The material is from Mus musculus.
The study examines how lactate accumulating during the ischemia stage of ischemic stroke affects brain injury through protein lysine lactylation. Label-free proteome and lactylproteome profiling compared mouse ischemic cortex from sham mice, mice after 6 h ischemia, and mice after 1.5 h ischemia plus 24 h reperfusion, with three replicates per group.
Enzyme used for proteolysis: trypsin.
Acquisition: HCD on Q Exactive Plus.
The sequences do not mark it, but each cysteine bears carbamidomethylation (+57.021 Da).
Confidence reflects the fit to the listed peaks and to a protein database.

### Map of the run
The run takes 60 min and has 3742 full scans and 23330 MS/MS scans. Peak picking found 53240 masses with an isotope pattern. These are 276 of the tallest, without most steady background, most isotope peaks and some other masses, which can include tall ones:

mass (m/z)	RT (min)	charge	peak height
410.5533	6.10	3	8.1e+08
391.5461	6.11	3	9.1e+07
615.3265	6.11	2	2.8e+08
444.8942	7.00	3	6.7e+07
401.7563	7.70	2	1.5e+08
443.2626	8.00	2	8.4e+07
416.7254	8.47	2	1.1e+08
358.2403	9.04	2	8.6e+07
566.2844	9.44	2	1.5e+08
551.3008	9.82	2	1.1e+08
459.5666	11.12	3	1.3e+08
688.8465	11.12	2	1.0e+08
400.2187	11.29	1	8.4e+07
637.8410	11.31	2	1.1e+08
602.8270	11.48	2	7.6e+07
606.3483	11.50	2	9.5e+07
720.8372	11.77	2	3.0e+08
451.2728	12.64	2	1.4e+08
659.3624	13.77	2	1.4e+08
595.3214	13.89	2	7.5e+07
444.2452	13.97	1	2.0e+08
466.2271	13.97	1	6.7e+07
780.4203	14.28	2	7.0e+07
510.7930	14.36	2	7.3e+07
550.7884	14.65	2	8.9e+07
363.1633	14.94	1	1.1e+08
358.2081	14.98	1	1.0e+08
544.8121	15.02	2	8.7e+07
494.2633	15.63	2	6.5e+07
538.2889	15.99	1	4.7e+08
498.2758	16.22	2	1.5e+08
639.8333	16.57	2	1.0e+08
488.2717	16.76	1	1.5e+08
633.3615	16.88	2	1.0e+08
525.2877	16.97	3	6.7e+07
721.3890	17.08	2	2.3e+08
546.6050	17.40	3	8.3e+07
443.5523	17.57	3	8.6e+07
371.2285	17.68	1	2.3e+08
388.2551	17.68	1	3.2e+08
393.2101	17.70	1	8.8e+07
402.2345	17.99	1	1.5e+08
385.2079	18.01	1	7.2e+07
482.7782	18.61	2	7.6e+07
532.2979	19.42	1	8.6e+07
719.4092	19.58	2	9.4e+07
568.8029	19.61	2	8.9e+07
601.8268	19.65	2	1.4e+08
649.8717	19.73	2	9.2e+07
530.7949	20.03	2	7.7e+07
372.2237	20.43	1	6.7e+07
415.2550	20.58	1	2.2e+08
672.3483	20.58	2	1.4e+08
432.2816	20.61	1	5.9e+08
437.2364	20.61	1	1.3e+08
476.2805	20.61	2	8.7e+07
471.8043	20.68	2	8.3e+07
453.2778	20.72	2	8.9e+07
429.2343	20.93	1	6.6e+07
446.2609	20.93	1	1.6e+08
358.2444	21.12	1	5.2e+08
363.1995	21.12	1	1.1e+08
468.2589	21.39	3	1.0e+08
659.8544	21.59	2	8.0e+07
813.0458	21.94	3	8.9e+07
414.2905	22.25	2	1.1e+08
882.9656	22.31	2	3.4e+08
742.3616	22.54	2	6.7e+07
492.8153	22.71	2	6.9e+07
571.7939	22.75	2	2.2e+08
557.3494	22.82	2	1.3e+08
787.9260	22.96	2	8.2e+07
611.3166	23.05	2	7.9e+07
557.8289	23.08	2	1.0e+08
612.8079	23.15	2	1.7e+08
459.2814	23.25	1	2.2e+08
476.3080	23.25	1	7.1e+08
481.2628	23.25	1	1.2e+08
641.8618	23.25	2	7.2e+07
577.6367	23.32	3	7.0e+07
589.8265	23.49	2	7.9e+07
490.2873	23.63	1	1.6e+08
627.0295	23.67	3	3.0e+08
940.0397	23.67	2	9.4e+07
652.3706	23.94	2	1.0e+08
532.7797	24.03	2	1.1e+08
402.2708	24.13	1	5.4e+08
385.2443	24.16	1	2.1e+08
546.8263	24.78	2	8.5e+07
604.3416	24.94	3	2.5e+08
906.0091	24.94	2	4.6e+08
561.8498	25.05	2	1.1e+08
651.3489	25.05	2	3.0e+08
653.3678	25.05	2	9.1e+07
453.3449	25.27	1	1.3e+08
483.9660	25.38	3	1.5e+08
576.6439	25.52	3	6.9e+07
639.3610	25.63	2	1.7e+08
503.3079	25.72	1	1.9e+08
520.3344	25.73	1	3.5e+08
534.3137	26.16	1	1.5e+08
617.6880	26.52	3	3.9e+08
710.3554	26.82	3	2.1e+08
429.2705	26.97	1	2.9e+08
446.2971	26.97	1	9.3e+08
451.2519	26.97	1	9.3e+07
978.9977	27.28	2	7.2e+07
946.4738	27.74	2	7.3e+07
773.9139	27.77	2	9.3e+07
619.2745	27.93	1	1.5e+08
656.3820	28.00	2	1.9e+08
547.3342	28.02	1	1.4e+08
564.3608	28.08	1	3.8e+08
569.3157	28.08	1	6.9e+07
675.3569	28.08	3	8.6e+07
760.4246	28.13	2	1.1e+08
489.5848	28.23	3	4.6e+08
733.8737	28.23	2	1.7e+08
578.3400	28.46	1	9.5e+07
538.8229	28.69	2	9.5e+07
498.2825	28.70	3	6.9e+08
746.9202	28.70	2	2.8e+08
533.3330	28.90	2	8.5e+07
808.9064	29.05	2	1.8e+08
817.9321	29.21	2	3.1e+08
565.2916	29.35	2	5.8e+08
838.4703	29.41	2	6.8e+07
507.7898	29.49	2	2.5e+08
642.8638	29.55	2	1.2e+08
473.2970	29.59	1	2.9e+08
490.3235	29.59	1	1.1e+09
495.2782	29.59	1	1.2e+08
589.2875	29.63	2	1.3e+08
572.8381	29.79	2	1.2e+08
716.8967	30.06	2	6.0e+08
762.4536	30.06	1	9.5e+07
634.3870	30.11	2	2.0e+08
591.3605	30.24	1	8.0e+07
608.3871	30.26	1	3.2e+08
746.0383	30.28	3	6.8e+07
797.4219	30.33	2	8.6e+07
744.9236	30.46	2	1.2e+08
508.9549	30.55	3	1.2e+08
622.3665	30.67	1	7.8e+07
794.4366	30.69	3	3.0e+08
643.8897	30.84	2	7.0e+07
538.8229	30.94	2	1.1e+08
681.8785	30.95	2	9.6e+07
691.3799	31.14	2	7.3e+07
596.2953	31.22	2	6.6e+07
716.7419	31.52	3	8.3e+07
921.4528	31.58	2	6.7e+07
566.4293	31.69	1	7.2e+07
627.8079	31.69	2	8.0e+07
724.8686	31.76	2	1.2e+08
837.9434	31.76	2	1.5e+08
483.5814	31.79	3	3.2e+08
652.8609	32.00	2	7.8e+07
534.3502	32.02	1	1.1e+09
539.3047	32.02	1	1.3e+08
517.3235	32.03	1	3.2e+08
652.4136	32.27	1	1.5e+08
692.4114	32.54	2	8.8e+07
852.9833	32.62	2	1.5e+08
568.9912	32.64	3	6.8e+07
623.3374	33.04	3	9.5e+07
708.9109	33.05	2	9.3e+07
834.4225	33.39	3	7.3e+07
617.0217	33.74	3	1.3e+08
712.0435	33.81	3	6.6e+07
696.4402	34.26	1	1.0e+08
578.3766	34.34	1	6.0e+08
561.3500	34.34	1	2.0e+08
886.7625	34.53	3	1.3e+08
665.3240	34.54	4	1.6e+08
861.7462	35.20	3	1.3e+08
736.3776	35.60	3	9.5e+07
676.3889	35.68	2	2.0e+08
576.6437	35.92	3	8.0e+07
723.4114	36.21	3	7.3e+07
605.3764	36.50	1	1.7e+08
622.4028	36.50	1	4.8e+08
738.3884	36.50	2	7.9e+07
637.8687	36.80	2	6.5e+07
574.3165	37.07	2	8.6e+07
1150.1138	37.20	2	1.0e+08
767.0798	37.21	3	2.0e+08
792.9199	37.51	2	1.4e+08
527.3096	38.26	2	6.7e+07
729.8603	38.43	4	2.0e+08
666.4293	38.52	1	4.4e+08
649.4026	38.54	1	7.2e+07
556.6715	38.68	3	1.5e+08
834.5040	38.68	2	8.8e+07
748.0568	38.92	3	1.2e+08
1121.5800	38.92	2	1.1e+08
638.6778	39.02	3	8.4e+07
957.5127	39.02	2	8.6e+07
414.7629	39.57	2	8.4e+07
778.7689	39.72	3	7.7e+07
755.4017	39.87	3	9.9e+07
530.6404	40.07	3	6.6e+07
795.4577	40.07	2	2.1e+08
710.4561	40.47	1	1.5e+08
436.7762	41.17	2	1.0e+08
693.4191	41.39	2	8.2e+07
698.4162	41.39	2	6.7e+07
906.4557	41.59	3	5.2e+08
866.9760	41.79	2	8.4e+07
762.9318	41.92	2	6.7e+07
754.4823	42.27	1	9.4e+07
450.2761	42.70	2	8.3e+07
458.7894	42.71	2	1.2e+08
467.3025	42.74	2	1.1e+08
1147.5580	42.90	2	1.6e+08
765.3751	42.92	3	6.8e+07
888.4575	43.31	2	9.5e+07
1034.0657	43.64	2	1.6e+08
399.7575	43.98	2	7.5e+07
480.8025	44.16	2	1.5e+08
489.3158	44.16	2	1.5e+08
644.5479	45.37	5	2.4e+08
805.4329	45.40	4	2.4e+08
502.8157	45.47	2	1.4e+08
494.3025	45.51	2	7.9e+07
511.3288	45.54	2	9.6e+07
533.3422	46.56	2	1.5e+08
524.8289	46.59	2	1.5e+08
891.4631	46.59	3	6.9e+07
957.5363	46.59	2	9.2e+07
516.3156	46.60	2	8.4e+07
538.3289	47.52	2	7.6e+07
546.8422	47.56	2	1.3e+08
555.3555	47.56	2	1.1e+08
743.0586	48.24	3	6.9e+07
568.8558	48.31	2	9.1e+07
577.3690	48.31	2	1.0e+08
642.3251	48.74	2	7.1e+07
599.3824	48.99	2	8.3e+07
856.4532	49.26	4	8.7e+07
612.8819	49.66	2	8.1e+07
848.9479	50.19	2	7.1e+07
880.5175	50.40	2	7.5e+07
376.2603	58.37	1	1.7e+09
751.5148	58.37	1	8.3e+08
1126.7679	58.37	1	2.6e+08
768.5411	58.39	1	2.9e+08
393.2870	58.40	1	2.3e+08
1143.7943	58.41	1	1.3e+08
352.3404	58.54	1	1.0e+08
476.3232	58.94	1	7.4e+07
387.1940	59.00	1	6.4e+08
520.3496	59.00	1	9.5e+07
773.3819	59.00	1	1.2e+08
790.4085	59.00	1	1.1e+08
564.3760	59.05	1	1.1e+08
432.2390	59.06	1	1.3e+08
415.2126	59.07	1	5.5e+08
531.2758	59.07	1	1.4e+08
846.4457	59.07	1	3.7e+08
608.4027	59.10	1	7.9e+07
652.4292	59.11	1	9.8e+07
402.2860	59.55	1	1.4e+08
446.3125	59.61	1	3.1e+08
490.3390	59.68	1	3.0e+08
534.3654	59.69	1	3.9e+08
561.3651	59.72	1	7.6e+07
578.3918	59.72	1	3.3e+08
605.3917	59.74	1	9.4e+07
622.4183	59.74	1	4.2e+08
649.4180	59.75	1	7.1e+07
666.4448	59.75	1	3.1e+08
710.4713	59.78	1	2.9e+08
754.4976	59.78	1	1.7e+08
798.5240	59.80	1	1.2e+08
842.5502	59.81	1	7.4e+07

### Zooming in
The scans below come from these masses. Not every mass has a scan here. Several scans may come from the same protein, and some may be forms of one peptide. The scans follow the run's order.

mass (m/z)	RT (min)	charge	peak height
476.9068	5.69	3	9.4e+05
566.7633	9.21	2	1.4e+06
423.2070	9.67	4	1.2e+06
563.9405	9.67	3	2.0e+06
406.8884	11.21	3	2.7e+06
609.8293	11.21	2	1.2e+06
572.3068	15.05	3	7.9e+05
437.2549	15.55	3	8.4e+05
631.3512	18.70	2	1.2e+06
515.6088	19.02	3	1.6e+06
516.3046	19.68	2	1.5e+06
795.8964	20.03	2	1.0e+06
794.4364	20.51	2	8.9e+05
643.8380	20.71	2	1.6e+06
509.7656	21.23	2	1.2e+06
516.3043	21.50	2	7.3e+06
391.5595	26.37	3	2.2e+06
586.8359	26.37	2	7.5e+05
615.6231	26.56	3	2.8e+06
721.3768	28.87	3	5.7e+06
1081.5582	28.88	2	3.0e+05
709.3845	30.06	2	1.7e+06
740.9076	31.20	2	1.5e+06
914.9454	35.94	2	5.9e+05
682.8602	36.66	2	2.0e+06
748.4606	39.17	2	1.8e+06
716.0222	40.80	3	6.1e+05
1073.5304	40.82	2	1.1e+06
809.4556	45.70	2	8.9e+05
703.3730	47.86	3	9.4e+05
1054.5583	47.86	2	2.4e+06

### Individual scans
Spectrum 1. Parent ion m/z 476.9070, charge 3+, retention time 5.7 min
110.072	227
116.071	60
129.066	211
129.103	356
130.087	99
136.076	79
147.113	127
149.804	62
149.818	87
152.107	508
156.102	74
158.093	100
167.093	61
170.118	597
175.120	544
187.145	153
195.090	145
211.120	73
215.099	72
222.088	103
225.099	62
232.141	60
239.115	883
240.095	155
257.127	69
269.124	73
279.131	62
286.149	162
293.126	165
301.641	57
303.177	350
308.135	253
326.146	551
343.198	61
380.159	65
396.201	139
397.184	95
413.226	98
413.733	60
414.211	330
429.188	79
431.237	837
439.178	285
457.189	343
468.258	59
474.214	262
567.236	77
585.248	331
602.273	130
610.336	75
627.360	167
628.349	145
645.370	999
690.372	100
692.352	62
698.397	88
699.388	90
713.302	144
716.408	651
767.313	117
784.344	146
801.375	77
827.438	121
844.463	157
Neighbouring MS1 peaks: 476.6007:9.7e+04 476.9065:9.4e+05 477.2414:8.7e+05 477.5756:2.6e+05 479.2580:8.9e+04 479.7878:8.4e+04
Proposed sequence: THSMQQAK[hydroxyisobutyryl]QQR
Chance of being right: 90%
Interpreted peaks:
y1	175.120
y2	303.177
y3	431.237
y4	645.370
y5	716.408
y6	844.463
b2	239.115
b3	326.146
b4	457.189
b5	585.248
b5 2+	293.126
b6	713.302
b7	784.344
y1-NH3	158.093
y2-NH3	286.149
y3-H2O	413.226
y3-NH3	414.211
y4-H2O	627.360
y4-NH3	628.349
y5-NH3	699.388
y6-NH3	827.438
b3-H2O	308.135
b4-H2O	439.178
b5-H2O	567.236
b7-NH3	767.313
a2	211.120
int. HS	225.099
int. QQ	257.127
int. K[hydroxyisobutyryl]Q	343.198
immonium H	110.072

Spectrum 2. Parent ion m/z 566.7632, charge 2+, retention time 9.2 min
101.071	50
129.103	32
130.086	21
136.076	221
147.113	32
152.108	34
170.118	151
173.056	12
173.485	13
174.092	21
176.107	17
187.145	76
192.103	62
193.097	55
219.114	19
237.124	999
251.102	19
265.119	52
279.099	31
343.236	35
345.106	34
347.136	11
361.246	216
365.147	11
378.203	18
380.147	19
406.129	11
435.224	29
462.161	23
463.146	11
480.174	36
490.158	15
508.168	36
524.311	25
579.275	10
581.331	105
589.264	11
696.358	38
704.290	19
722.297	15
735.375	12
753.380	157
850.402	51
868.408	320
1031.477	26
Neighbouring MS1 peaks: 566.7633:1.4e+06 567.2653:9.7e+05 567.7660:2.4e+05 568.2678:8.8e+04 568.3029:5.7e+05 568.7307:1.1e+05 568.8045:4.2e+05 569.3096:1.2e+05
Proposed sequence: TYDGDGYK[hydroxyisobutyryl]K
Chance of being right: 90%
Interpreted peaks:
y1	147.113
y2	361.246
y3	524.311
y4	581.331
y5	696.358
y6	753.380
y7	868.408
y8	1031.477
b2	265.119
b3	380.147
y1-H2O	129.103
y1-NH3	130.086
y2-H2O	343.236
y6-H2O	735.375
y7-H2O	850.402
a2	237.124
int. DG	173.056
int. YD-CO	251.102
int. YD	279.099
int. DGDG	345.106
int. YK[hydroxyisobutyryl]	378.203
int. GYK[hydroxyisobutyryl]	435.224
immonium Y	136.076

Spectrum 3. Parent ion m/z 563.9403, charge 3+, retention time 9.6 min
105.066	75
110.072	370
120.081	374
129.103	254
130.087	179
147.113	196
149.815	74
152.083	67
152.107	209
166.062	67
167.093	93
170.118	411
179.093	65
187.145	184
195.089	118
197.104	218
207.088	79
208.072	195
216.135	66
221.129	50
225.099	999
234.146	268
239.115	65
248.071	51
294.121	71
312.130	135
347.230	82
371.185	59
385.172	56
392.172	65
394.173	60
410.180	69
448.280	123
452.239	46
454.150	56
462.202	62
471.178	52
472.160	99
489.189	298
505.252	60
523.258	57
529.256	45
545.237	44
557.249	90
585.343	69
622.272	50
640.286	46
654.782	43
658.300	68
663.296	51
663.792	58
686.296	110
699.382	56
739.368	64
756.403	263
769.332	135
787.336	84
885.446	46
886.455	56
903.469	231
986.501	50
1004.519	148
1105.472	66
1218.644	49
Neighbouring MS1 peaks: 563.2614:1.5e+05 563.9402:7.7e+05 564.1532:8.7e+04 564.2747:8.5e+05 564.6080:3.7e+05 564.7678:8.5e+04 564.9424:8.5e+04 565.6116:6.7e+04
Proposed sequence: SHSCK[hydroxyisobutyryl]TFGNHTLSK
Chance of being right: 90%
Interpreted peaks:
y1	147.113
y2	234.146
y3	347.230
y4	448.280
y5	585.343
y6	699.382
y7	756.403
y8	903.469
y8 2+	452.239
y9	1004.519
y10	1218.644
b2	225.099
b3	312.130
b4	472.160
b5	686.296
b6	787.336
b6 2+	394.173
b9	1105.472
y1-H2O	129.103
y1-NH3	130.087
y2-H2O	216.135
y7-NH3	739.368
y8-NH3	886.455
y9-H2O	986.501
b2-H2O	207.088
b3-H2O	294.121
b4-H2O	454.150
b6-H2O	769.332
b6-H2O 2+	385.172
b11-H2O 2+	663.296
a2	197.104
a5	658.300
int. HT	239.115
int. SC	248.071
int. GNHT	410.180
int. SCK[hydroxyisobutyryl]	462.202
immonium H	110.072
immonium F	120.081
b11-H2O 2+ 13C	663.792

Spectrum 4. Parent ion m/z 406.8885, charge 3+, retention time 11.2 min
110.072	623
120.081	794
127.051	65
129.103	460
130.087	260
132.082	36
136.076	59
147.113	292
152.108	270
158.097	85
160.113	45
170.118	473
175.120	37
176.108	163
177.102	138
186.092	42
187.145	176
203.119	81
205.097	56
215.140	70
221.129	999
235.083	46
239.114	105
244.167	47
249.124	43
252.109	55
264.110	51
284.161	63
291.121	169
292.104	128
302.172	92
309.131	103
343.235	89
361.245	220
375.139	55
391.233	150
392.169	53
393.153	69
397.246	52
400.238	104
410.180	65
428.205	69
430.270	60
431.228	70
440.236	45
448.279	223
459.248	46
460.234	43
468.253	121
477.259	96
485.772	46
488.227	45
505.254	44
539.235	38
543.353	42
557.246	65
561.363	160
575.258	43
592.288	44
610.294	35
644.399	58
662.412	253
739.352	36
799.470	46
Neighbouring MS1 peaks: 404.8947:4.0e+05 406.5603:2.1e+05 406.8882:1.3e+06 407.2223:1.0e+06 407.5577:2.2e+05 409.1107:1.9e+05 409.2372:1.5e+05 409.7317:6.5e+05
Proposed sequence: TFGNHTLSK[hydroxyisobutyryl]K
Chance of being right: 90%
Interpreted peaks:
y1	147.113
y2	361.245
y3	448.279
y4	561.363
y5	662.412
y6	799.470
y6 2+	400.238
y8 2+	485.772
b2	249.124
b5	557.246
y1-H2O	129.103
y1-NH3	130.087
y2-H2O	343.235
y3-H2O	430.270
y4-H2O	543.353
y5-H2O	644.399
y6-H2O 2+	391.233
y8-NH3 2+	477.259
b5-H2O	539.235
a2	221.129
int. FG-CO	177.102
int. TL-CO	187.145
int. FG	205.097
int. TL	215.140
int. HT	239.114
int. NH	252.109
int. SK[hydroxyisobutyryl]-H2O	284.161
int. SK[hydroxyisobutyryl]	302.172
int. GNH	309.131
int. GNHT	410.180
immonium H	110.072
immonium F	120.081

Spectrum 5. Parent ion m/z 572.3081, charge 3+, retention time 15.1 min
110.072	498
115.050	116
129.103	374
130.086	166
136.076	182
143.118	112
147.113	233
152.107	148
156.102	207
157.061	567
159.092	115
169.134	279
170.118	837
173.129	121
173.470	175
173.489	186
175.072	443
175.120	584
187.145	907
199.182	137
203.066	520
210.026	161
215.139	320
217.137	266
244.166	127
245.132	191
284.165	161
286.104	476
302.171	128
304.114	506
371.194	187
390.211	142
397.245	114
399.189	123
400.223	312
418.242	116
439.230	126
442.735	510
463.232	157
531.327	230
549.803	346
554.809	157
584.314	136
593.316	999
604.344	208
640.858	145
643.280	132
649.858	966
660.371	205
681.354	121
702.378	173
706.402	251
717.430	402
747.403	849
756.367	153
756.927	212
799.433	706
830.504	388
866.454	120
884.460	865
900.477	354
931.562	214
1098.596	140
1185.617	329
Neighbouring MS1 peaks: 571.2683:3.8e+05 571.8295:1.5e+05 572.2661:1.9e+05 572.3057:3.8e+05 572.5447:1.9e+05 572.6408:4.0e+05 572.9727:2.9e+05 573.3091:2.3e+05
Proposed sequence: SDTLISK[hydroxyisobutyryl]HSELKDR
Chance of being right: 90%
Interpreted peaks:
y1	175.120
y3	418.242
y4	531.327
y5	660.371
y6	747.403
y7	884.460
y7 2+	442.735
y8	1098.596
y8 2+	549.803
y9	1185.617
y9 2+	593.316
y10 2+	649.858
y11 2+	706.402
y12 2+	756.927
b2	203.066
b3	304.114
y7-H2O	866.454
y9-H2O 2+	584.314
y10-H2O 2+	640.858
b3-H2O	286.104
b4-H2O	399.189
a2	175.072
int. TL-CO	187.145
int. TL	215.139
int. SK[hydroxyisobutyryl]	302.171
int. SK[hydroxyisobutyryl]H	439.230
immonium H	110.072

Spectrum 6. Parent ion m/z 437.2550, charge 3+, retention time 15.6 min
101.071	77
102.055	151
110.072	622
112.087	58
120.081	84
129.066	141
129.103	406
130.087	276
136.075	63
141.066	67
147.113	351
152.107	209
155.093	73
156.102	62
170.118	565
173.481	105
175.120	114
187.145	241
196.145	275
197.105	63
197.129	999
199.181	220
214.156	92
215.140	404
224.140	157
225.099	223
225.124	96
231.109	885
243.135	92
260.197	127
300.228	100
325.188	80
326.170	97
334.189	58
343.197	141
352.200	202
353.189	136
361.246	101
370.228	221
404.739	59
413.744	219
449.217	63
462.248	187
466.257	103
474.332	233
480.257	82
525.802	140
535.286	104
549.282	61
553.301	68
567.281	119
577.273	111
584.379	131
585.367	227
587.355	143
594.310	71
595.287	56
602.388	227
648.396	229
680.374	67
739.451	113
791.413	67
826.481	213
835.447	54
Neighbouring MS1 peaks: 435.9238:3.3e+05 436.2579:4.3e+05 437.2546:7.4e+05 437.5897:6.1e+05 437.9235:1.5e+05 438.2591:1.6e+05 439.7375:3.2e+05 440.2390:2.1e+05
Proposed sequence: QLEISHQK[hydroxyisobutyryl]LK
Chance of being right: 90%
Interpreted peaks:
y1	147.113
y2	260.197
y3	474.332
y4	602.388
y5	739.451
y5 2+	370.228
y6	826.481
y6 2+	413.744
y1-H2O	129.103
y1-NH3	130.087
y4-H2O	584.379
y4-NH3	585.367
y6-H2O 2+	404.739
y8-H2O 2+	525.802
b2-H2O	224.140
b2-NH3	225.124
b5-H2O	553.301
a1	101.071
a2	214.156
a3	343.197
int. HQK[hydroxyisobutyryl]	480.257
immonium E	102.055
immonium H	110.072

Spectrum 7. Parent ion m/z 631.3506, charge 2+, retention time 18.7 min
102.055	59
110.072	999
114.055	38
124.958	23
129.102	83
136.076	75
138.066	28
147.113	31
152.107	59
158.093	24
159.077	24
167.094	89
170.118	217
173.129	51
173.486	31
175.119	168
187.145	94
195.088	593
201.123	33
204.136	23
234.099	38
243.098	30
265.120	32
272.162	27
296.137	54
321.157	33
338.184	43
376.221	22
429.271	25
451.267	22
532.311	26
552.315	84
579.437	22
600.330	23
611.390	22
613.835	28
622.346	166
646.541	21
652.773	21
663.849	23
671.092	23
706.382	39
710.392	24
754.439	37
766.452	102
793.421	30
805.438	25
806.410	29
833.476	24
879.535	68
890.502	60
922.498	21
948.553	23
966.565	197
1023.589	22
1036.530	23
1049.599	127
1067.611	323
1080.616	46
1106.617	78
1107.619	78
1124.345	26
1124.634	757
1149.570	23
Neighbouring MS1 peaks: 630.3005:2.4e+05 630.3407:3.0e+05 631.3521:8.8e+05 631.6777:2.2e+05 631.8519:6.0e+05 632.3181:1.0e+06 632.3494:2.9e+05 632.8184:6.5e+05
Proposed sequence: HGTSLK[hydroxyisobutyryl]TLYR
Chance of being right: 90%
Interpreted peaks:
y1	175.119
y2	338.184
y3	451.267
y4	552.315
y5	766.452
y6	879.535
y7	966.565
y8	1067.611
y9	1124.634
b2	195.088
b3	296.137
b6	710.392
y1-NH3	158.093
y2-NH3	321.157
y7-H2O	948.553
y8-H2O	1049.599
y9-H2O	1106.617
y9-NH3	1107.619
b7-H2O	793.421
a2	167.094
precursor-H2O 2+	622.346
int. GT	159.077
int. SL-CO	173.129
int. SL	201.123
int. LK[hydroxyisobutyryl]T	429.271
immonium H	110.072
immonium Y	136.076

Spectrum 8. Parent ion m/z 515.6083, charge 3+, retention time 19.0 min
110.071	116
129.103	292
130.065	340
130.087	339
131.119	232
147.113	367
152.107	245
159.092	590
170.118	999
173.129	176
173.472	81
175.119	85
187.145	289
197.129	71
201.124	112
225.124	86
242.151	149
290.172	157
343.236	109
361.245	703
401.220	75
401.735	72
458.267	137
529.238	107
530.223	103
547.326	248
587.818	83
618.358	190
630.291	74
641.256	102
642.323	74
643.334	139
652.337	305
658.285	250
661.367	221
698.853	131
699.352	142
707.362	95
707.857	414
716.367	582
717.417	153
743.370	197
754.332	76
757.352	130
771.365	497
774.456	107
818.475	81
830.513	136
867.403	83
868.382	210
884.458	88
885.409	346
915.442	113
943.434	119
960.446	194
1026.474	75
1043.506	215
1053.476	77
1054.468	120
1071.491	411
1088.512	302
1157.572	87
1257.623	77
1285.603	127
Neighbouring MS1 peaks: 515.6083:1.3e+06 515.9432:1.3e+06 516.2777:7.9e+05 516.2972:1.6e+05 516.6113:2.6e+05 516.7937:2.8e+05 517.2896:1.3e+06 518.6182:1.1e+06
Proposed sequence: IQERDELNWK[hydroxyisobutyryl]K
Chance of being right: 90%
Interpreted peaks:
y1	147.113
y2	361.245
y3	547.326
y4	661.367
y5	774.456
y8 2+	587.818
y9 2+	652.337
y10 2+	716.367
b2	242.151
b5	642.323
b6	771.365
b7	884.458
y1-H2O	129.103
y1-NH3	130.087
y2-H2O	343.236
y9-H2O 2+	643.334
y10-H2O 2+	707.362
y10-NH3 2+	707.857
b2-NH3	225.124
b6-NH3	754.332
a6	743.370
int. QERD	529.238
int. ERDE	530.223
immonium W	159.092

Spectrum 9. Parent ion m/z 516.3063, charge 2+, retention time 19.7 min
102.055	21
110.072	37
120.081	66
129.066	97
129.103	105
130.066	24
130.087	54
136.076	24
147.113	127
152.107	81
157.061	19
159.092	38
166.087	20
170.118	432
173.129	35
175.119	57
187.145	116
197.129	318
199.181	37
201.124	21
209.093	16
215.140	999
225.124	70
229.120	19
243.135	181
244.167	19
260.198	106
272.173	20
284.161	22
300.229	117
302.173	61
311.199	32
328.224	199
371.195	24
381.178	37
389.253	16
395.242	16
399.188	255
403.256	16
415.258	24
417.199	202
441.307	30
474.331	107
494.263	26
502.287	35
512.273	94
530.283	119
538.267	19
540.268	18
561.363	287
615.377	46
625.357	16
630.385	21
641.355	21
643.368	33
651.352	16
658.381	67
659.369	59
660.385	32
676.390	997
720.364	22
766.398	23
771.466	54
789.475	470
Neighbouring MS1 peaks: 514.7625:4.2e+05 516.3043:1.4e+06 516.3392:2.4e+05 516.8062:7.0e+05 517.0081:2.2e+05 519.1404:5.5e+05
Proposed sequence: EILDSK[hydroxyisobutyryl]IK
Chance of being right: 90%
Interpreted peaks:
y1	147.113
y2	260.198
y3	474.331
y4	561.363
y5	676.390
y6	789.475
y6 2+	395.242
b2	243.135
y1-H2O	129.103
y1-NH3	130.087
y5-H2O	658.381
y5-NH3	659.369
y6-H2O	771.466
b2-H2O	225.124
b5-H2O	540.268
a1	102.055
a2	215.140
a3	328.224
int. LD-CO	201.124
int. LD	229.120
int. SK[hydroxyisobutyryl]-H2O	284.161
int. SK[hydroxyisobutyryl]	302.173
int. DSK[hydroxyisobutyryl]-H2O	399.188
int. SK[hydroxyisobutyryl]I	415.258
int. DSK[hydroxyisobutyryl]	417.199
int. LDSK[hydroxyisobutyryl]	530.283

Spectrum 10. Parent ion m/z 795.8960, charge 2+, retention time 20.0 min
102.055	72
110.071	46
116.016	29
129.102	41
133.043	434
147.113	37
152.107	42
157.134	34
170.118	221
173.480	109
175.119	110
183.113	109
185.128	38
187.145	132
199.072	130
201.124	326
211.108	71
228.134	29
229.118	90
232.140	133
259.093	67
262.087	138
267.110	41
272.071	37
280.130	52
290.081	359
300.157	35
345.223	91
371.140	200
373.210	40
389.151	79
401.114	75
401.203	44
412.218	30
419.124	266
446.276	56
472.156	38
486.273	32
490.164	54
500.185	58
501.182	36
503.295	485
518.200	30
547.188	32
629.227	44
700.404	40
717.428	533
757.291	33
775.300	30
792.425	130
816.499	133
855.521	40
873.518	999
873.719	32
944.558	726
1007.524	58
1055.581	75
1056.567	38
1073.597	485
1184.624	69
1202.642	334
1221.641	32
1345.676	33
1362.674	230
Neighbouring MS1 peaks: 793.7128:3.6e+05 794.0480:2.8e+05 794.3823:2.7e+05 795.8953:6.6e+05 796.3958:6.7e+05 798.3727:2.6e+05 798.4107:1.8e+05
Proposed sequence: EVCEEAGVK[hydroxyisobutyryl]GTLGR
Chance of being right: 90%
Interpreted peaks:
y1	175.119
y2	232.140
y3	345.223
y4	446.276
y5	503.295
y6	717.428
y7	816.499
y8	873.518
y9	944.558
y10	1073.597
y11	1202.642
y12	1362.674
b2	229.118
b3	389.151
b4	518.200
b7	775.300
y5-NH3	486.273
y6-NH3	700.404
y8-H2O	855.521
y10-H2O	1055.581
y10-NH3	1056.567
y11-H2O	1184.624
b2-H2O	211.108
b3-H2O	371.140
b4-H2O	500.185
b5-H2O	629.227
b7-H2O	757.291
a1	102.055
a2	201.124
int. AGV	228.134
int. EE	259.093
int. CE-CO	262.087
int. CE-H2O	272.071
int. CE	290.081
int. K[hydroxyisobutyryl]GT	373.210
int. CEE-H2O	401.114
int. CEE	419.124
int. CEEA	490.164
immonium C(cam)	133.043

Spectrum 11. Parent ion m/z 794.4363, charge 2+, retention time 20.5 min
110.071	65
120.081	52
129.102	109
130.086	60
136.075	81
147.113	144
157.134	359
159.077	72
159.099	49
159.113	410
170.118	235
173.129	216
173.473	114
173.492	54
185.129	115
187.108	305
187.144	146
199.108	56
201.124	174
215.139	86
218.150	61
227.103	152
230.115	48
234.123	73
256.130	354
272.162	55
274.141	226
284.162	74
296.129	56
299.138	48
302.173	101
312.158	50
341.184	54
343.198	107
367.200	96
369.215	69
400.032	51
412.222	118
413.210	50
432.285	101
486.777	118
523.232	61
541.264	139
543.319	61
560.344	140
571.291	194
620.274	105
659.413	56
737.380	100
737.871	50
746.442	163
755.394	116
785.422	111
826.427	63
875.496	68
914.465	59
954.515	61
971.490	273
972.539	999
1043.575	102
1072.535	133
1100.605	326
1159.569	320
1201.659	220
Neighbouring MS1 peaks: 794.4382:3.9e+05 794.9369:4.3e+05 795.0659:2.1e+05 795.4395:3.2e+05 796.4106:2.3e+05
Proposed sequence: SVSLTGAPESVQK[hydroxyisobutyryl]AK
Chance of being right: 90%
Interpreted peaks:
y1	147.113
y2	218.150
y3	432.285
y4	560.344
y5	659.413
y6	746.442
y7	875.496
y8	972.539
y8 2+	486.777
y9	1043.575
y10	1100.605
y11	1201.659
b2	187.108
b3	274.141
y1-H2O	129.102
y1-NH3	130.086
y2-NH3	201.124
y4-NH3	543.319
y8-H2O	954.515
b3-H2O	256.130
b4-H2O	369.215
a2	159.113
precursor-H2O 2+	785.422
int. TG	159.077
int. LT-CO	187.144
int. PE-CO	199.108
int. LT	215.139
int. PE	227.103
int. TGA	230.115
int. LTG	272.162
int. SLT-H2O	284.162
int. SLT	302.173
int. QK[hydroxyisobutyryl]	343.198
int. PESVQ	541.264
int. PESVQK[hydroxyisobutyryl]	755.394

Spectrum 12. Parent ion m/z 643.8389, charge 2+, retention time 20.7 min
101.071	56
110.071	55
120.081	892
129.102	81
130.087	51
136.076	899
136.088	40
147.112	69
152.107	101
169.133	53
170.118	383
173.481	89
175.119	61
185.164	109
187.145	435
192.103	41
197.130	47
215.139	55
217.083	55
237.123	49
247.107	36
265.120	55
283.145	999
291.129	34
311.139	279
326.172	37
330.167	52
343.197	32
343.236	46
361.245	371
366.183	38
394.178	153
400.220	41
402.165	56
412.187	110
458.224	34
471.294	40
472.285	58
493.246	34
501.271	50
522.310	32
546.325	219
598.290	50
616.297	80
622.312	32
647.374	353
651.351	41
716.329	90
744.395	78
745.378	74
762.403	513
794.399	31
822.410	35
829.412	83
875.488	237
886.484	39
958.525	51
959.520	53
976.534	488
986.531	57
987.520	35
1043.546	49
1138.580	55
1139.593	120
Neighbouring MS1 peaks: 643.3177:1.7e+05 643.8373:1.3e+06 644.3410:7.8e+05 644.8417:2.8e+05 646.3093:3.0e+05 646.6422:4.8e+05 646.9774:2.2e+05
Proposed sequence: FYTIDTGQK[hydroxyisobutyryl]K
Chance of being right: 90%
Interpreted peaks:
y1	147.112
y2	361.245
y4	546.325
y5	647.374
y6	762.403
y7	875.488
y8	976.534
y9	1139.593
b2	311.139
b3	412.187
y1-H2O	129.102
y1-NH3	130.087
y2-H2O	343.236
y3-H2O	471.294
y6-H2O	744.395
y6-NH3	745.378
y8-H2O	958.525
b3-H2O	394.178
a2	283.145
int. TI-CO	187.145
int. TI-H2O	197.130
int. TI	215.139
int. DT	217.083
int. YT-CO	237.123
int. YT-H2O	247.107
int. YT	265.120
int. TID	330.167
int. QK[hydroxyisobutyryl]	343.197
int. GQK[hydroxyisobutyryl]	400.220
int. DTGQ	402.165
int. TGQK[hydroxyisobutyryl]	501.271
immonium Q	101.071
immonium F	120.081
immonium Y	136.076
y8-H2O 13C	959.520

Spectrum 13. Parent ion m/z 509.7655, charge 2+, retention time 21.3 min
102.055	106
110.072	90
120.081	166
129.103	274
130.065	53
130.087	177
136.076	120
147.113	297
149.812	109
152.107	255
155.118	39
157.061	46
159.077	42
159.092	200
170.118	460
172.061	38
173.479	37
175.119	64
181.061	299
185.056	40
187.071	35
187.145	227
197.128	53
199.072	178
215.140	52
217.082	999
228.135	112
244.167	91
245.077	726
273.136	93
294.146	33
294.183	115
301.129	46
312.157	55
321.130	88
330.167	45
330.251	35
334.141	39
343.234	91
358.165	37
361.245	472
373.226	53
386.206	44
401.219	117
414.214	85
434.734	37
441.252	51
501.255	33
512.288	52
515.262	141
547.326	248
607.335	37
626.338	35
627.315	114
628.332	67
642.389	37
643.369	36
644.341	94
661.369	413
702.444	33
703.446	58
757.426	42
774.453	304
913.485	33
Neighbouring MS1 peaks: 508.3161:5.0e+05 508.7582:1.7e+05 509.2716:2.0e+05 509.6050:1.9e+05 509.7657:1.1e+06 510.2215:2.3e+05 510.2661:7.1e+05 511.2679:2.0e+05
Compared with scan 8, the neutral mass is about 526.29 Da lighter. The peaks in common include scan 8's y1, y2, y3, y4 and y5. Shifted by that mass: that scan's b6 to 245.077 (b2 here), b7 to 358.165 (b3 here).
Proposed sequence: DELNWK[hydroxyisobutyryl]K
Chance of being right: 90%
Interpreted peaks:
y1	147.113
y2	361.245
y3	547.326
y4	661.369
y5	774.453
b2	245.077
b3	358.165
y1-H2O	129.103
y1-NH3	130.087
y2-H2O	343.234
y4-NH3	644.341
y5-NH3	757.426
a2	217.082
a3	330.167
precursor-NH3 2+	501.255
int. LN	228.135
int. NW-CO	273.136
int. NW	301.129
int. WK[hydroxyisobutyryl]-CO	373.226
int. WK[hydroxyisobutyryl]	401.219
int. LNW	414.214
int. NWK[hydroxyisobutyryl]	515.262
immonium E	102.055
immonium W	159.092

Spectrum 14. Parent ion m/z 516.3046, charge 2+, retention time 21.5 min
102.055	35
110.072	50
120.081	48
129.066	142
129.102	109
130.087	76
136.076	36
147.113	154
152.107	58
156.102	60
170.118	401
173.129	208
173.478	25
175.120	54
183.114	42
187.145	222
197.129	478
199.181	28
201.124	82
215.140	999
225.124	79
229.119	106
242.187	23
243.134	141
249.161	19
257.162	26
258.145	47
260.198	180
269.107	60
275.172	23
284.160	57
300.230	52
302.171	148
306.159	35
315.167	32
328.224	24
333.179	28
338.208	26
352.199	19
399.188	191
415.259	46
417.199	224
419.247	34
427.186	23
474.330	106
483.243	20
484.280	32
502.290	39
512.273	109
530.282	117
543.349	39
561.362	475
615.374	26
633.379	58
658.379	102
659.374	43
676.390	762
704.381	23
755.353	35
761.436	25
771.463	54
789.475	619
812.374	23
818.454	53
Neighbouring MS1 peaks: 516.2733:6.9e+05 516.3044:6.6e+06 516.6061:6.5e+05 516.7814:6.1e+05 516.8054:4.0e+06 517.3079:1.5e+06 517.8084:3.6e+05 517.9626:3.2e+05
Same precursor as scan 9, but 2 min later. Recurring here: that scan's b2, y1, y2, y3, y4, y5 and y6.
Proposed sequence: EILDSK[hydroxyisobutyryl]IK
Chance of being right: 90%
Interpreted peaks:
y1	147.113
y2	260.198
y3	474.330
y4	561.362
y5	676.390
y6	789.475
b2	243.134
y1-H2O	129.102
y1-NH3	130.087
y2-H2O	242.187
y4-H2O	543.349
y5-H2O	658.379
y6-H2O	771.463
b2-H2O	225.124
b3-H2O	338.208
a1	102.055
a2	215.140
a3	328.224
int. LD-CO	201.124
int. LD	229.119
int. SK[hydroxyisobutyryl]-H2O	284.160
int. SK[hydroxyisobutyryl]	302.171
int. DSK[hydroxyisobutyryl]-H2O	399.188
int. SK[hydroxyisobutyryl]I	415.259
int. DSK[hydroxyisobutyryl]	417.199
int. LDSK[hydroxyisobutyryl]	530.282

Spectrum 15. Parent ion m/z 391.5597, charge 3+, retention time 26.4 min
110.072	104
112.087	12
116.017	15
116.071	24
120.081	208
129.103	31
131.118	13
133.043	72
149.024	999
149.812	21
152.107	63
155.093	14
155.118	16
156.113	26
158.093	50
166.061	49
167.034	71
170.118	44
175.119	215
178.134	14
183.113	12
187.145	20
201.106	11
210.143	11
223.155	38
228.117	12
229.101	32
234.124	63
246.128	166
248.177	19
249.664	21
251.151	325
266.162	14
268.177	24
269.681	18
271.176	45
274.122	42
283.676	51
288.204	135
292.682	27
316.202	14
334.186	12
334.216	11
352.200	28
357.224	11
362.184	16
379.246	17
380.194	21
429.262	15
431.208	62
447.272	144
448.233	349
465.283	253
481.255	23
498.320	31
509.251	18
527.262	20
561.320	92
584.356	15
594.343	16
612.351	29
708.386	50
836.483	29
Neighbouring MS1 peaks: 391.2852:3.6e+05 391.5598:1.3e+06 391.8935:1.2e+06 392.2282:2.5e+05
Proposed sequence: LHK[hydroxyisobutyryl]FLCLR
Chance of being right: 90%
Interpreted peaks:
y1	175.119
y2	288.204
y3	448.233
y4	561.320
y5	708.386
b2	251.151
b3	465.283
b4	612.351
y1-NH3	158.093
y2-NH3	271.176
y3-NH3	431.208
b3-H2O	447.272
b4-H2O	594.343
a2	223.155
a4	584.356
int. LC-CO	246.128
int. LC	274.122
int. HK[hydroxyisobutyryl]	352.200
immonium H	110.072
immonium R-NH3	112.087
immonium F	120.081
immonium C(cam)	133.043

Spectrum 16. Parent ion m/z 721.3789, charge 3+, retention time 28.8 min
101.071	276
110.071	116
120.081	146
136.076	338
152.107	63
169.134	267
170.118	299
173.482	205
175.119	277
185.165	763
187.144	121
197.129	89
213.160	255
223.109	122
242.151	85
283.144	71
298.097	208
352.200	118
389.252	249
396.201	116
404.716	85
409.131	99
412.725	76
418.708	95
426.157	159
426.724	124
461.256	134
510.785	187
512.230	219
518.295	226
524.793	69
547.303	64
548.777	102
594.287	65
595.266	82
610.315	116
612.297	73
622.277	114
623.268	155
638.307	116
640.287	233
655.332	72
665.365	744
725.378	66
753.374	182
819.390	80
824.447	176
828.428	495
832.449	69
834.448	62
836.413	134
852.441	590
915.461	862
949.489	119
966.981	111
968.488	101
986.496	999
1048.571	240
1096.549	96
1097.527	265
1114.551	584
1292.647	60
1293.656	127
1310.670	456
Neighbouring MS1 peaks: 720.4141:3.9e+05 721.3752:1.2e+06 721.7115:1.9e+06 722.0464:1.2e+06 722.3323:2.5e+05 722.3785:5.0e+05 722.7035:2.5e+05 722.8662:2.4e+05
Proposed sequence: VLQCHK[hydroxyisobutyryl]PVQASYFETLR
Chance of being right: 90%
Interpreted peaks:
y1	175.119
y3	389.252
y4	518.295
y5	665.365
y6	828.428
y7	915.461
y8	986.496
y9	1114.551
y11	1310.670
b2	213.160
b5	638.307
b6	852.441
b6 2+	426.724
b7	949.489
b8	1048.571
y8-H2O	968.488
y9-H2O	1096.549
y9-NH3	1097.527
y9-H2O 2+	548.777
y11-NH3	1293.656
a2	185.165
a5	610.315
a6	824.447
int. PV-CO	169.134
int. PV	197.129
int. LQ	242.151
int. CH	298.097
int. HK[hydroxyisobutyryl]	352.200
int. QCH	426.157
int. CHK[hydroxyisobutyryl]	512.230
int. QCHK[hydroxyisobutyryl]	640.287
immonium Q	101.071
immonium H	110.071
immonium F	120.081
immonium Y	136.076

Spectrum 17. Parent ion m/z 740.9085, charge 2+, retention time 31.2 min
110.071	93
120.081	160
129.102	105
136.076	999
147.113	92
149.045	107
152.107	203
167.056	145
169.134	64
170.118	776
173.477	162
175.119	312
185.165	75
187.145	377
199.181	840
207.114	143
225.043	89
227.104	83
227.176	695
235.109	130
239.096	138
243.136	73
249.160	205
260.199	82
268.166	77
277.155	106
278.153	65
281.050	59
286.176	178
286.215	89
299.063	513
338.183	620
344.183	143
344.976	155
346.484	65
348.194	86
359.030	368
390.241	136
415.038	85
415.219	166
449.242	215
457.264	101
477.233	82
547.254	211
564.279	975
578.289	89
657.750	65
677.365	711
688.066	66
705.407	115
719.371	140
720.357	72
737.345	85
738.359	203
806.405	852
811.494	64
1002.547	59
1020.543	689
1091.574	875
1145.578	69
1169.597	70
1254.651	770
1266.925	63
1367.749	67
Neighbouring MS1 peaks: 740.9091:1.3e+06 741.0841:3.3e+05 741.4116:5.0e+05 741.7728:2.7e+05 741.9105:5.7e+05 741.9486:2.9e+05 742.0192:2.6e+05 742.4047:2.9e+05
Proposed sequence: LLYAK[hydroxyisobutyryl]EIPEYR
Chance of being right: 90%
Interpreted peaks:
y1	175.119
y2	338.183
y4	564.279
y5	677.365
y6	806.405
y7	1020.543
y8	1091.574
y9	1254.651
b2	227.176
b3	390.241
y4-NH3	547.254
a2	199.181
int. YA-CO	207.114
int. PE	227.104
int. YA	235.109
int. EI	243.136
int. LY-CO	249.160
int. LY	277.155
int. AK[hydroxyisobutyryl]	286.176
int. K[hydroxyisobutyryl]E	344.183
int. LYA	348.194
int. AK[hydroxyisobutyryl]E	415.219
int. YAK[hydroxyisobutyryl]	449.242
int. K[hydroxyisobutyryl]EI	457.264
immonium Y	136.076

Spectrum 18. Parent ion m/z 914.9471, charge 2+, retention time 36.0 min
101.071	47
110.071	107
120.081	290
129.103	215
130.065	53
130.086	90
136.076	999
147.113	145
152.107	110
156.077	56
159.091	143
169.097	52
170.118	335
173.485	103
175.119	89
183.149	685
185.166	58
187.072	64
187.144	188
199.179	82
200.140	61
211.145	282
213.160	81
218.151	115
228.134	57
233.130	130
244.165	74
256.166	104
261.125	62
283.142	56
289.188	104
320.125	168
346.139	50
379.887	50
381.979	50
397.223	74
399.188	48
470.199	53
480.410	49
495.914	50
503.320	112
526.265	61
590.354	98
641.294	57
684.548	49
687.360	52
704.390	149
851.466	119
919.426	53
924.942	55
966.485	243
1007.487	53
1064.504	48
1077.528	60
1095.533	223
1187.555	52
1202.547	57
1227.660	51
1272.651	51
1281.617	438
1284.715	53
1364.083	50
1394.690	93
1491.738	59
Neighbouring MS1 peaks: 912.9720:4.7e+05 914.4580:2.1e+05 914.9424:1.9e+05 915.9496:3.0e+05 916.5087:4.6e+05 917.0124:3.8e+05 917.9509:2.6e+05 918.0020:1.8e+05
Proposed sequence: SSYPIWEDFNSK[hydroxyisobutyryl]AAK
Chance of being right: 90%
Interpreted peaks:
y1	147.113
y2	218.151
y3	289.188
y4	503.320
y5	590.354
y6	704.390
y7	851.466
y8	966.485
y9	1095.533
y10	1281.617
y11	1394.690
y12	1491.738
y1-H2O	129.103
y1-NH3	130.086
y2-H2O	200.140
y6-NH3	687.360
y9-H2O	1077.528
b3-H2O	320.125
int. PI-CO	183.149
int. PI	211.145
int. YP-CO	233.130
int. YP	261.125
int. PIW	397.223
int. PIWE	526.265
int. PIWED	641.294
immonium F	120.081
immonium Y	136.076
immonium W	159.091

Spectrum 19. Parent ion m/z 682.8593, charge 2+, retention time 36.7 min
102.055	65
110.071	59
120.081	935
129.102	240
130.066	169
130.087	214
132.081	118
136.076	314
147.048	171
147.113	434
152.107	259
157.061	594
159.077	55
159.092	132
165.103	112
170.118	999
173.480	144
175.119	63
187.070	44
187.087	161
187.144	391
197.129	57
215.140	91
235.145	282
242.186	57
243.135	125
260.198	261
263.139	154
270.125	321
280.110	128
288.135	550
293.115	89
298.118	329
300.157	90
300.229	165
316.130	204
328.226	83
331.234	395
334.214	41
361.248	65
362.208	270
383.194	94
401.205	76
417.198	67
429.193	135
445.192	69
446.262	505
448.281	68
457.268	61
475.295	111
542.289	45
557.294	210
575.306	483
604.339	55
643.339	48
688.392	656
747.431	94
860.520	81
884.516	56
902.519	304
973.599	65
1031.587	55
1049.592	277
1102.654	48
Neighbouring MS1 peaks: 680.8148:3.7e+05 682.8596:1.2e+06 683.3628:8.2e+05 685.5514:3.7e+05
Proposed sequence: EWFK[hydroxyisobutyryl]IEDAIK
Chance of being right: 90%
Interpreted peaks:
y1	147.113
y2	260.198
y3	331.234
y4	446.262
y5	575.306
y6	688.392
y7	902.519
y8	1049.592
b2	316.130
y1-H2O	129.102
y1-NH3	130.087
y2-H2O	242.186
y5-H2O	557.294
y7-H2O	884.516
y8-H2O	1031.587
b2-H2O	298.118
b3-H2O	445.192
a1	102.055
a2	288.135
int. DA-CO	159.077
int. DA	187.070
int. IE-CO	215.140
int. IE	243.135
int. DAI	300.157
int. K[hydroxyisobutyryl]I-CO	300.229
int. K[hydroxyisobutyryl]I	328.226
int. FK[hydroxyisobutyryl]-CO	334.214
int. FK[hydroxyisobutyryl]	362.208
int. K[hydroxyisobutyryl]IE	457.268
int. FK[hydroxyisobutyryl]I	475.295
int. FK[hydroxyisobutyryl]IE	604.339
immonium F	120.081
immonium W	159.092

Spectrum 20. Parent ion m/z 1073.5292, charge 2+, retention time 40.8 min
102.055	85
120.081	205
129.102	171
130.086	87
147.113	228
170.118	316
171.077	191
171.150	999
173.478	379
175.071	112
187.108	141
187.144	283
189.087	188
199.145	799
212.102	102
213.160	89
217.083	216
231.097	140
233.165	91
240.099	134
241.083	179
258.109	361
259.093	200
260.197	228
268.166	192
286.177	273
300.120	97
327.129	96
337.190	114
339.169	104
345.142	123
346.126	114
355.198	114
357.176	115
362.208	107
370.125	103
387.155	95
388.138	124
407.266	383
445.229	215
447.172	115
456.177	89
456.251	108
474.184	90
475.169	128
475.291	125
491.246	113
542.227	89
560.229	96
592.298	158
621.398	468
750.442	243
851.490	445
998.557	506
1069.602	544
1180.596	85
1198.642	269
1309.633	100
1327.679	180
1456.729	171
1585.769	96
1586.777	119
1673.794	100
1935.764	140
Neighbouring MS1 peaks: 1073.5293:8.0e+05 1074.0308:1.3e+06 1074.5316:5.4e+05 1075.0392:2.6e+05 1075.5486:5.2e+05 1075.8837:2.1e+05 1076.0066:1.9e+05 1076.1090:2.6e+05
Proposed sequence: VVSSTSEEEEAFTEK[hydroxyisobutyryl]FLK
Chance of being right: 90%
Interpreted peaks:
y1	147.113
y2	260.197
y3	407.266
y4	621.398
y5	750.442
y6	851.490
y7	998.557
y8	1069.602
y9	1198.642
y10	1327.679
y11	1456.729
y12	1585.769
b2	199.145
b3	286.177
y1-H2O	129.102
y1-NH3	130.086
b3-H2O	268.166
b4-H2O	355.198
b5-H2O	456.251
a2	171.150
int. ST-H2O	171.077
int. SS	175.071
int. VS	187.108
int. ST	189.087
int. SE	217.083
int. TE	231.097
int. EE-H2O	241.083
int. EE	259.093
int. SEE	346.126
int. K[hydroxyisobutyryl]F	362.208
int. EEE-H2O	370.125
int. EEE	388.138
int. TEK[hydroxyisobutyryl]	445.229
int. TSEE	447.172
int. SEEE	475.169
int. K[hydroxyisobutyryl]FL	475.291
int. FTEK[hydroxyisobutyryl]	592.298
immonium E	102.055
immonium F	120.081
y12 13C	1586.777

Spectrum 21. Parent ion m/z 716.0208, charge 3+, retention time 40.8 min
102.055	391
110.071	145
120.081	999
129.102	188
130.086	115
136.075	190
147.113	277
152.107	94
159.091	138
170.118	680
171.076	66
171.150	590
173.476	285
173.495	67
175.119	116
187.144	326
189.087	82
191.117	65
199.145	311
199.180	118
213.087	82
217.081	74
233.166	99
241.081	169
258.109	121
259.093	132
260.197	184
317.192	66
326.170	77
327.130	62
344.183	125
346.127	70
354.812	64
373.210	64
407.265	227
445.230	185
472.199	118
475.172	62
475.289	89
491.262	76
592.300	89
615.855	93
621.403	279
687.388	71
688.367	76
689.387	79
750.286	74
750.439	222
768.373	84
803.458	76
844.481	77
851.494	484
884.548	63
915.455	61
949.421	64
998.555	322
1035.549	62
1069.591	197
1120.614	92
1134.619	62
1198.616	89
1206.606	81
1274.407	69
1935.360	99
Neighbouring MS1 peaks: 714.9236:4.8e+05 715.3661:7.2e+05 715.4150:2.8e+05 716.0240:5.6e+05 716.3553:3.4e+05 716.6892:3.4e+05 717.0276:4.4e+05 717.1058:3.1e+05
Same neutral mass as scan 20, in a different charge state and at about the same time. Shared peaks include scan 20's y2, y3, y4, y5, y6, y7, y8 and y9.
Proposed sequence: VVSSTSEEEEAFTEK[hydroxyisobutyryl]FLK
Chance of being right: 90%
Interpreted peaks:
y1	147.113
y2	260.197
y3	407.265
y4	621.403
y5	750.439
y6	851.494
y7	998.555
y8	1069.591
y9	1198.616
b2	199.145
b4	373.210
y1-H2O	129.102
y1-NH3	130.086
y7-NH3 2+	491.262
a2	171.150
int. ST-H2O	171.076
int. ST	189.087
int. SE	217.081
int. EE-H2O	241.081
int. EE	259.093
int. EK[hydroxyisobutyryl]-H2O	326.170
int. EK[hydroxyisobutyryl]	344.183
int. SEE	346.127
int. TEK[hydroxyisobutyryl]	445.230
int. K[hydroxyisobutyryl]FL	475.289
int. FTEK[hydroxyisobutyryl]	592.300
immonium E	102.055
immonium F	120.081

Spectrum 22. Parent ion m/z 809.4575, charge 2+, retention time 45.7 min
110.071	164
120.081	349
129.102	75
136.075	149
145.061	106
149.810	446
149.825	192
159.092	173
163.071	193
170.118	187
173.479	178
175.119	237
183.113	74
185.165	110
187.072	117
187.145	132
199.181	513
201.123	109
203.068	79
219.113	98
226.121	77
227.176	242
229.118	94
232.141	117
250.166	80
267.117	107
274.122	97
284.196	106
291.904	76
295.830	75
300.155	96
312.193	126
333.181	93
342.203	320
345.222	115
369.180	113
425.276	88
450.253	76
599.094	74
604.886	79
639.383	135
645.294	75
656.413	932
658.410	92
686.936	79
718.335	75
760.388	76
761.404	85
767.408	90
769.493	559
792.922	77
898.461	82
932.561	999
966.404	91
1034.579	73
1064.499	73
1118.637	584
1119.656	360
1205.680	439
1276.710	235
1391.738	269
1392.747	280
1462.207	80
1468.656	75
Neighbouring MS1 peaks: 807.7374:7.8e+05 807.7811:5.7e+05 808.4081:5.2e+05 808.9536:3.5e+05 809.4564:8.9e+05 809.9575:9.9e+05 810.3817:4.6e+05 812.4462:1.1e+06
Proposed sequence: LLDASWYLPK[hydroxyisobutyryl]LGR
Chance of being right: 90%
Interpreted peaks:
y1	175.119
y2	232.141
y3	345.222
y5	656.413
y6	769.493
y7	932.561
y8	1118.637
y9	1205.680
y10	1276.710
y11	1391.738
b2	227.176
b3	342.203
y5-NH3	639.383
a2	199.181
int. DA	187.072
int. LD-CO	201.123
int. LD	229.118
int. SW	274.122
int. PK[hydroxyisobutyryl]-CO	284.196
int. LDA	300.155
int. PK[hydroxyisobutyryl]	312.193
int. LPK[hydroxyisobutyryl]	425.276
immonium Y	136.075
immonium W	159.092
y11 13C	1392.747

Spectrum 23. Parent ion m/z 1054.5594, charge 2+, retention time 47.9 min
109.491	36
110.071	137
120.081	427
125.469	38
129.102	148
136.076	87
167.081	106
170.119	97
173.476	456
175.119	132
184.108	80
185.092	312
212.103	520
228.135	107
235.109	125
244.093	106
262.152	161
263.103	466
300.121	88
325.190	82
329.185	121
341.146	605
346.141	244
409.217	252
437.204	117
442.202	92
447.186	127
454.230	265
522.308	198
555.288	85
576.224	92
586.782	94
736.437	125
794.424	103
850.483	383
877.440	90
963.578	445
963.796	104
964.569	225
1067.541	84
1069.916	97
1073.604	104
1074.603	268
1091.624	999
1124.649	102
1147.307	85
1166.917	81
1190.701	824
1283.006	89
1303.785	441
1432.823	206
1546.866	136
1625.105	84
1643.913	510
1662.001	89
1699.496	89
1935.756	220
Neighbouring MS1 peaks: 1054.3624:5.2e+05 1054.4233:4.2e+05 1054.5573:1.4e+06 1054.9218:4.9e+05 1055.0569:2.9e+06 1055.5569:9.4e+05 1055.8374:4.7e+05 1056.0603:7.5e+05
Proposed sequence: FDTTPNELVQLNK[hydroxyisobutyryl]LFSR
Chance of being right: 90%
Interpreted peaks:
y1	175.119
y2	262.152
y3	409.217
y4	522.308
y5	736.437
y6	850.483
y7	963.578
y8	1091.624
y9	1190.701
y10	1303.785
y11	1432.823
y12	1546.866
y13	1643.913
b2	263.103
y8-H2O	1073.604
y8-NH3	1074.603
b3-H2O	346.141
b4-H2O	447.186
a2	235.109
int. PN-CO	184.108
int. PN	212.103
int. VQ	228.135
int. NE	244.093
int. NK[hydroxyisobutyryl]	329.185
int. PNE	341.146
int. PNEL	454.230
immonium F	120.081

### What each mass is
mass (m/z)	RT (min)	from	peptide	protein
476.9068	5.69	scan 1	THSMQQAK[hydroxyisobutyryl]QQR	Oxr1
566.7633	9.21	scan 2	TYDGDGYK[hydroxyisobutyryl]K	Nudt3
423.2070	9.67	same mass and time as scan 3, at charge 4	SHSCK[hydroxyisobutyryl]TFGNHTLSK	Oxr1
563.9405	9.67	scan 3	SHSCK[hydroxyisobutyryl]TFGNHTLSK	Oxr1
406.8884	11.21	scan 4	TFGNHTLSK[hydroxyisobutyryl]K	Oxr1
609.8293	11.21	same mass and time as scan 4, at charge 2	TFGNHTLSK[hydroxyisobutyryl]K	Oxr1
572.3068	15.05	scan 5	SDTLISK[hydroxyisobutyryl]HSELKDR	Lrpap1
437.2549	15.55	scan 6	QLEISHQK[hydroxyisobutyryl]LK	Lrpap1
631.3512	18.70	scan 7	HGTSLK[hydroxyisobutyryl]TLYR	Oxr1 (or a close relative)
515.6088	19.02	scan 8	IQERDELNWK[hydroxyisobutyryl]K	Lrpap1
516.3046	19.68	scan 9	EILDSK[hydroxyisobutyryl]IK	Oxr1
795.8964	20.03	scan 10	EVCEEAGVK[hydroxyisobutyryl]GTLGR	Nudt3
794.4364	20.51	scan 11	SVSLTGAPESVQK[hydroxyisobutyryl]AK	Khsrp
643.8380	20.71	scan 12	FYTIDTGQK[hydroxyisobutyryl]K	Oxr1
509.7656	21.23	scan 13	DELNWK[hydroxyisobutyryl]K	Lrpap1
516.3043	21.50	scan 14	EILDSK[hydroxyisobutyryl]IK	Oxr1
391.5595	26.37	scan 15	LHK[hydroxyisobutyryl]FLCLR	Oxr1
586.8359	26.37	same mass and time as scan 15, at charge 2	LHK[hydroxyisobutyryl]FLCLR	Oxr1
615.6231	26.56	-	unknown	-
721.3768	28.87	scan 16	VLQCHK[hydroxyisobutyryl]PVQASYFETLR	Nudt3
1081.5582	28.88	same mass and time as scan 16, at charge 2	VLQCHK[hydroxyisobutyryl]PVQASYFETLR	Nudt3
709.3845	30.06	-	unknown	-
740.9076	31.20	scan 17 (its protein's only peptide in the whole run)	LLYAK[hydroxyisobutyryl]EIPEYR	Plxnd1 (rests on one peptide)
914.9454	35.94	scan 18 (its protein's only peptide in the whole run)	SSYPIWEDFNSK[hydroxyisobutyryl]AAK	Mtss2 (rests on one peptide)
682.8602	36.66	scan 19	EWFK[hydroxyisobutyryl]IEDAIK	Nudt3 (or a close relative)
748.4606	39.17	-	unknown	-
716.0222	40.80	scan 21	VVSSTSEEEEAFTEK[hydroxyisobutyryl]FLK	Oxr1
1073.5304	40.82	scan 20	VVSSTSEEEEAFTEK[hydroxyisobutyryl]FLK	Oxr1
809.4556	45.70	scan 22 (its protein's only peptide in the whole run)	LLDASWYLPK[hydroxyisobutyryl]LGR	Mpst (rests on one peptide)
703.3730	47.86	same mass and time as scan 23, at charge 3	FDTTPNELVQLNK[hydroxyisobutyryl]LFSR	Oxr1
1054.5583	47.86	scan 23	FDTTPNELVQLNK[hydroxyisobutyryl]LFSR	Oxr1

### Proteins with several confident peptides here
- Scans 1, 3, 4, 7, 9, 12, 14, 15, 20, 21 and 23: 9 peptides of Oxidation resistance protein 1 (Oxr1, Q4KMM3). These scans cover residues 70-79, 115-131, 199-216, 276-283, 501-511, 547-554, 737-746 and 838-852 of its 866 residues. 1 of the peptides could also come from a close relative.
- Scans 2, 10, 16 and 19: 4 peptides of Diphosphoinositol polyphosphate phosphohydrolase 1 (Nudt3, Q9JI46). These scans cover residues 11-19, 66-79 and 118-144 of its 168 residues. 1 of the peptides could also come from a close relative.
- Scans 5, 6, 8 and 13: 4 peptides of Alpha-2-macroglobulin receptor-associated protein (Lrpap1, P55302). These scans cover residues 88-98, 217-230 and 300-309 of its 360 residues.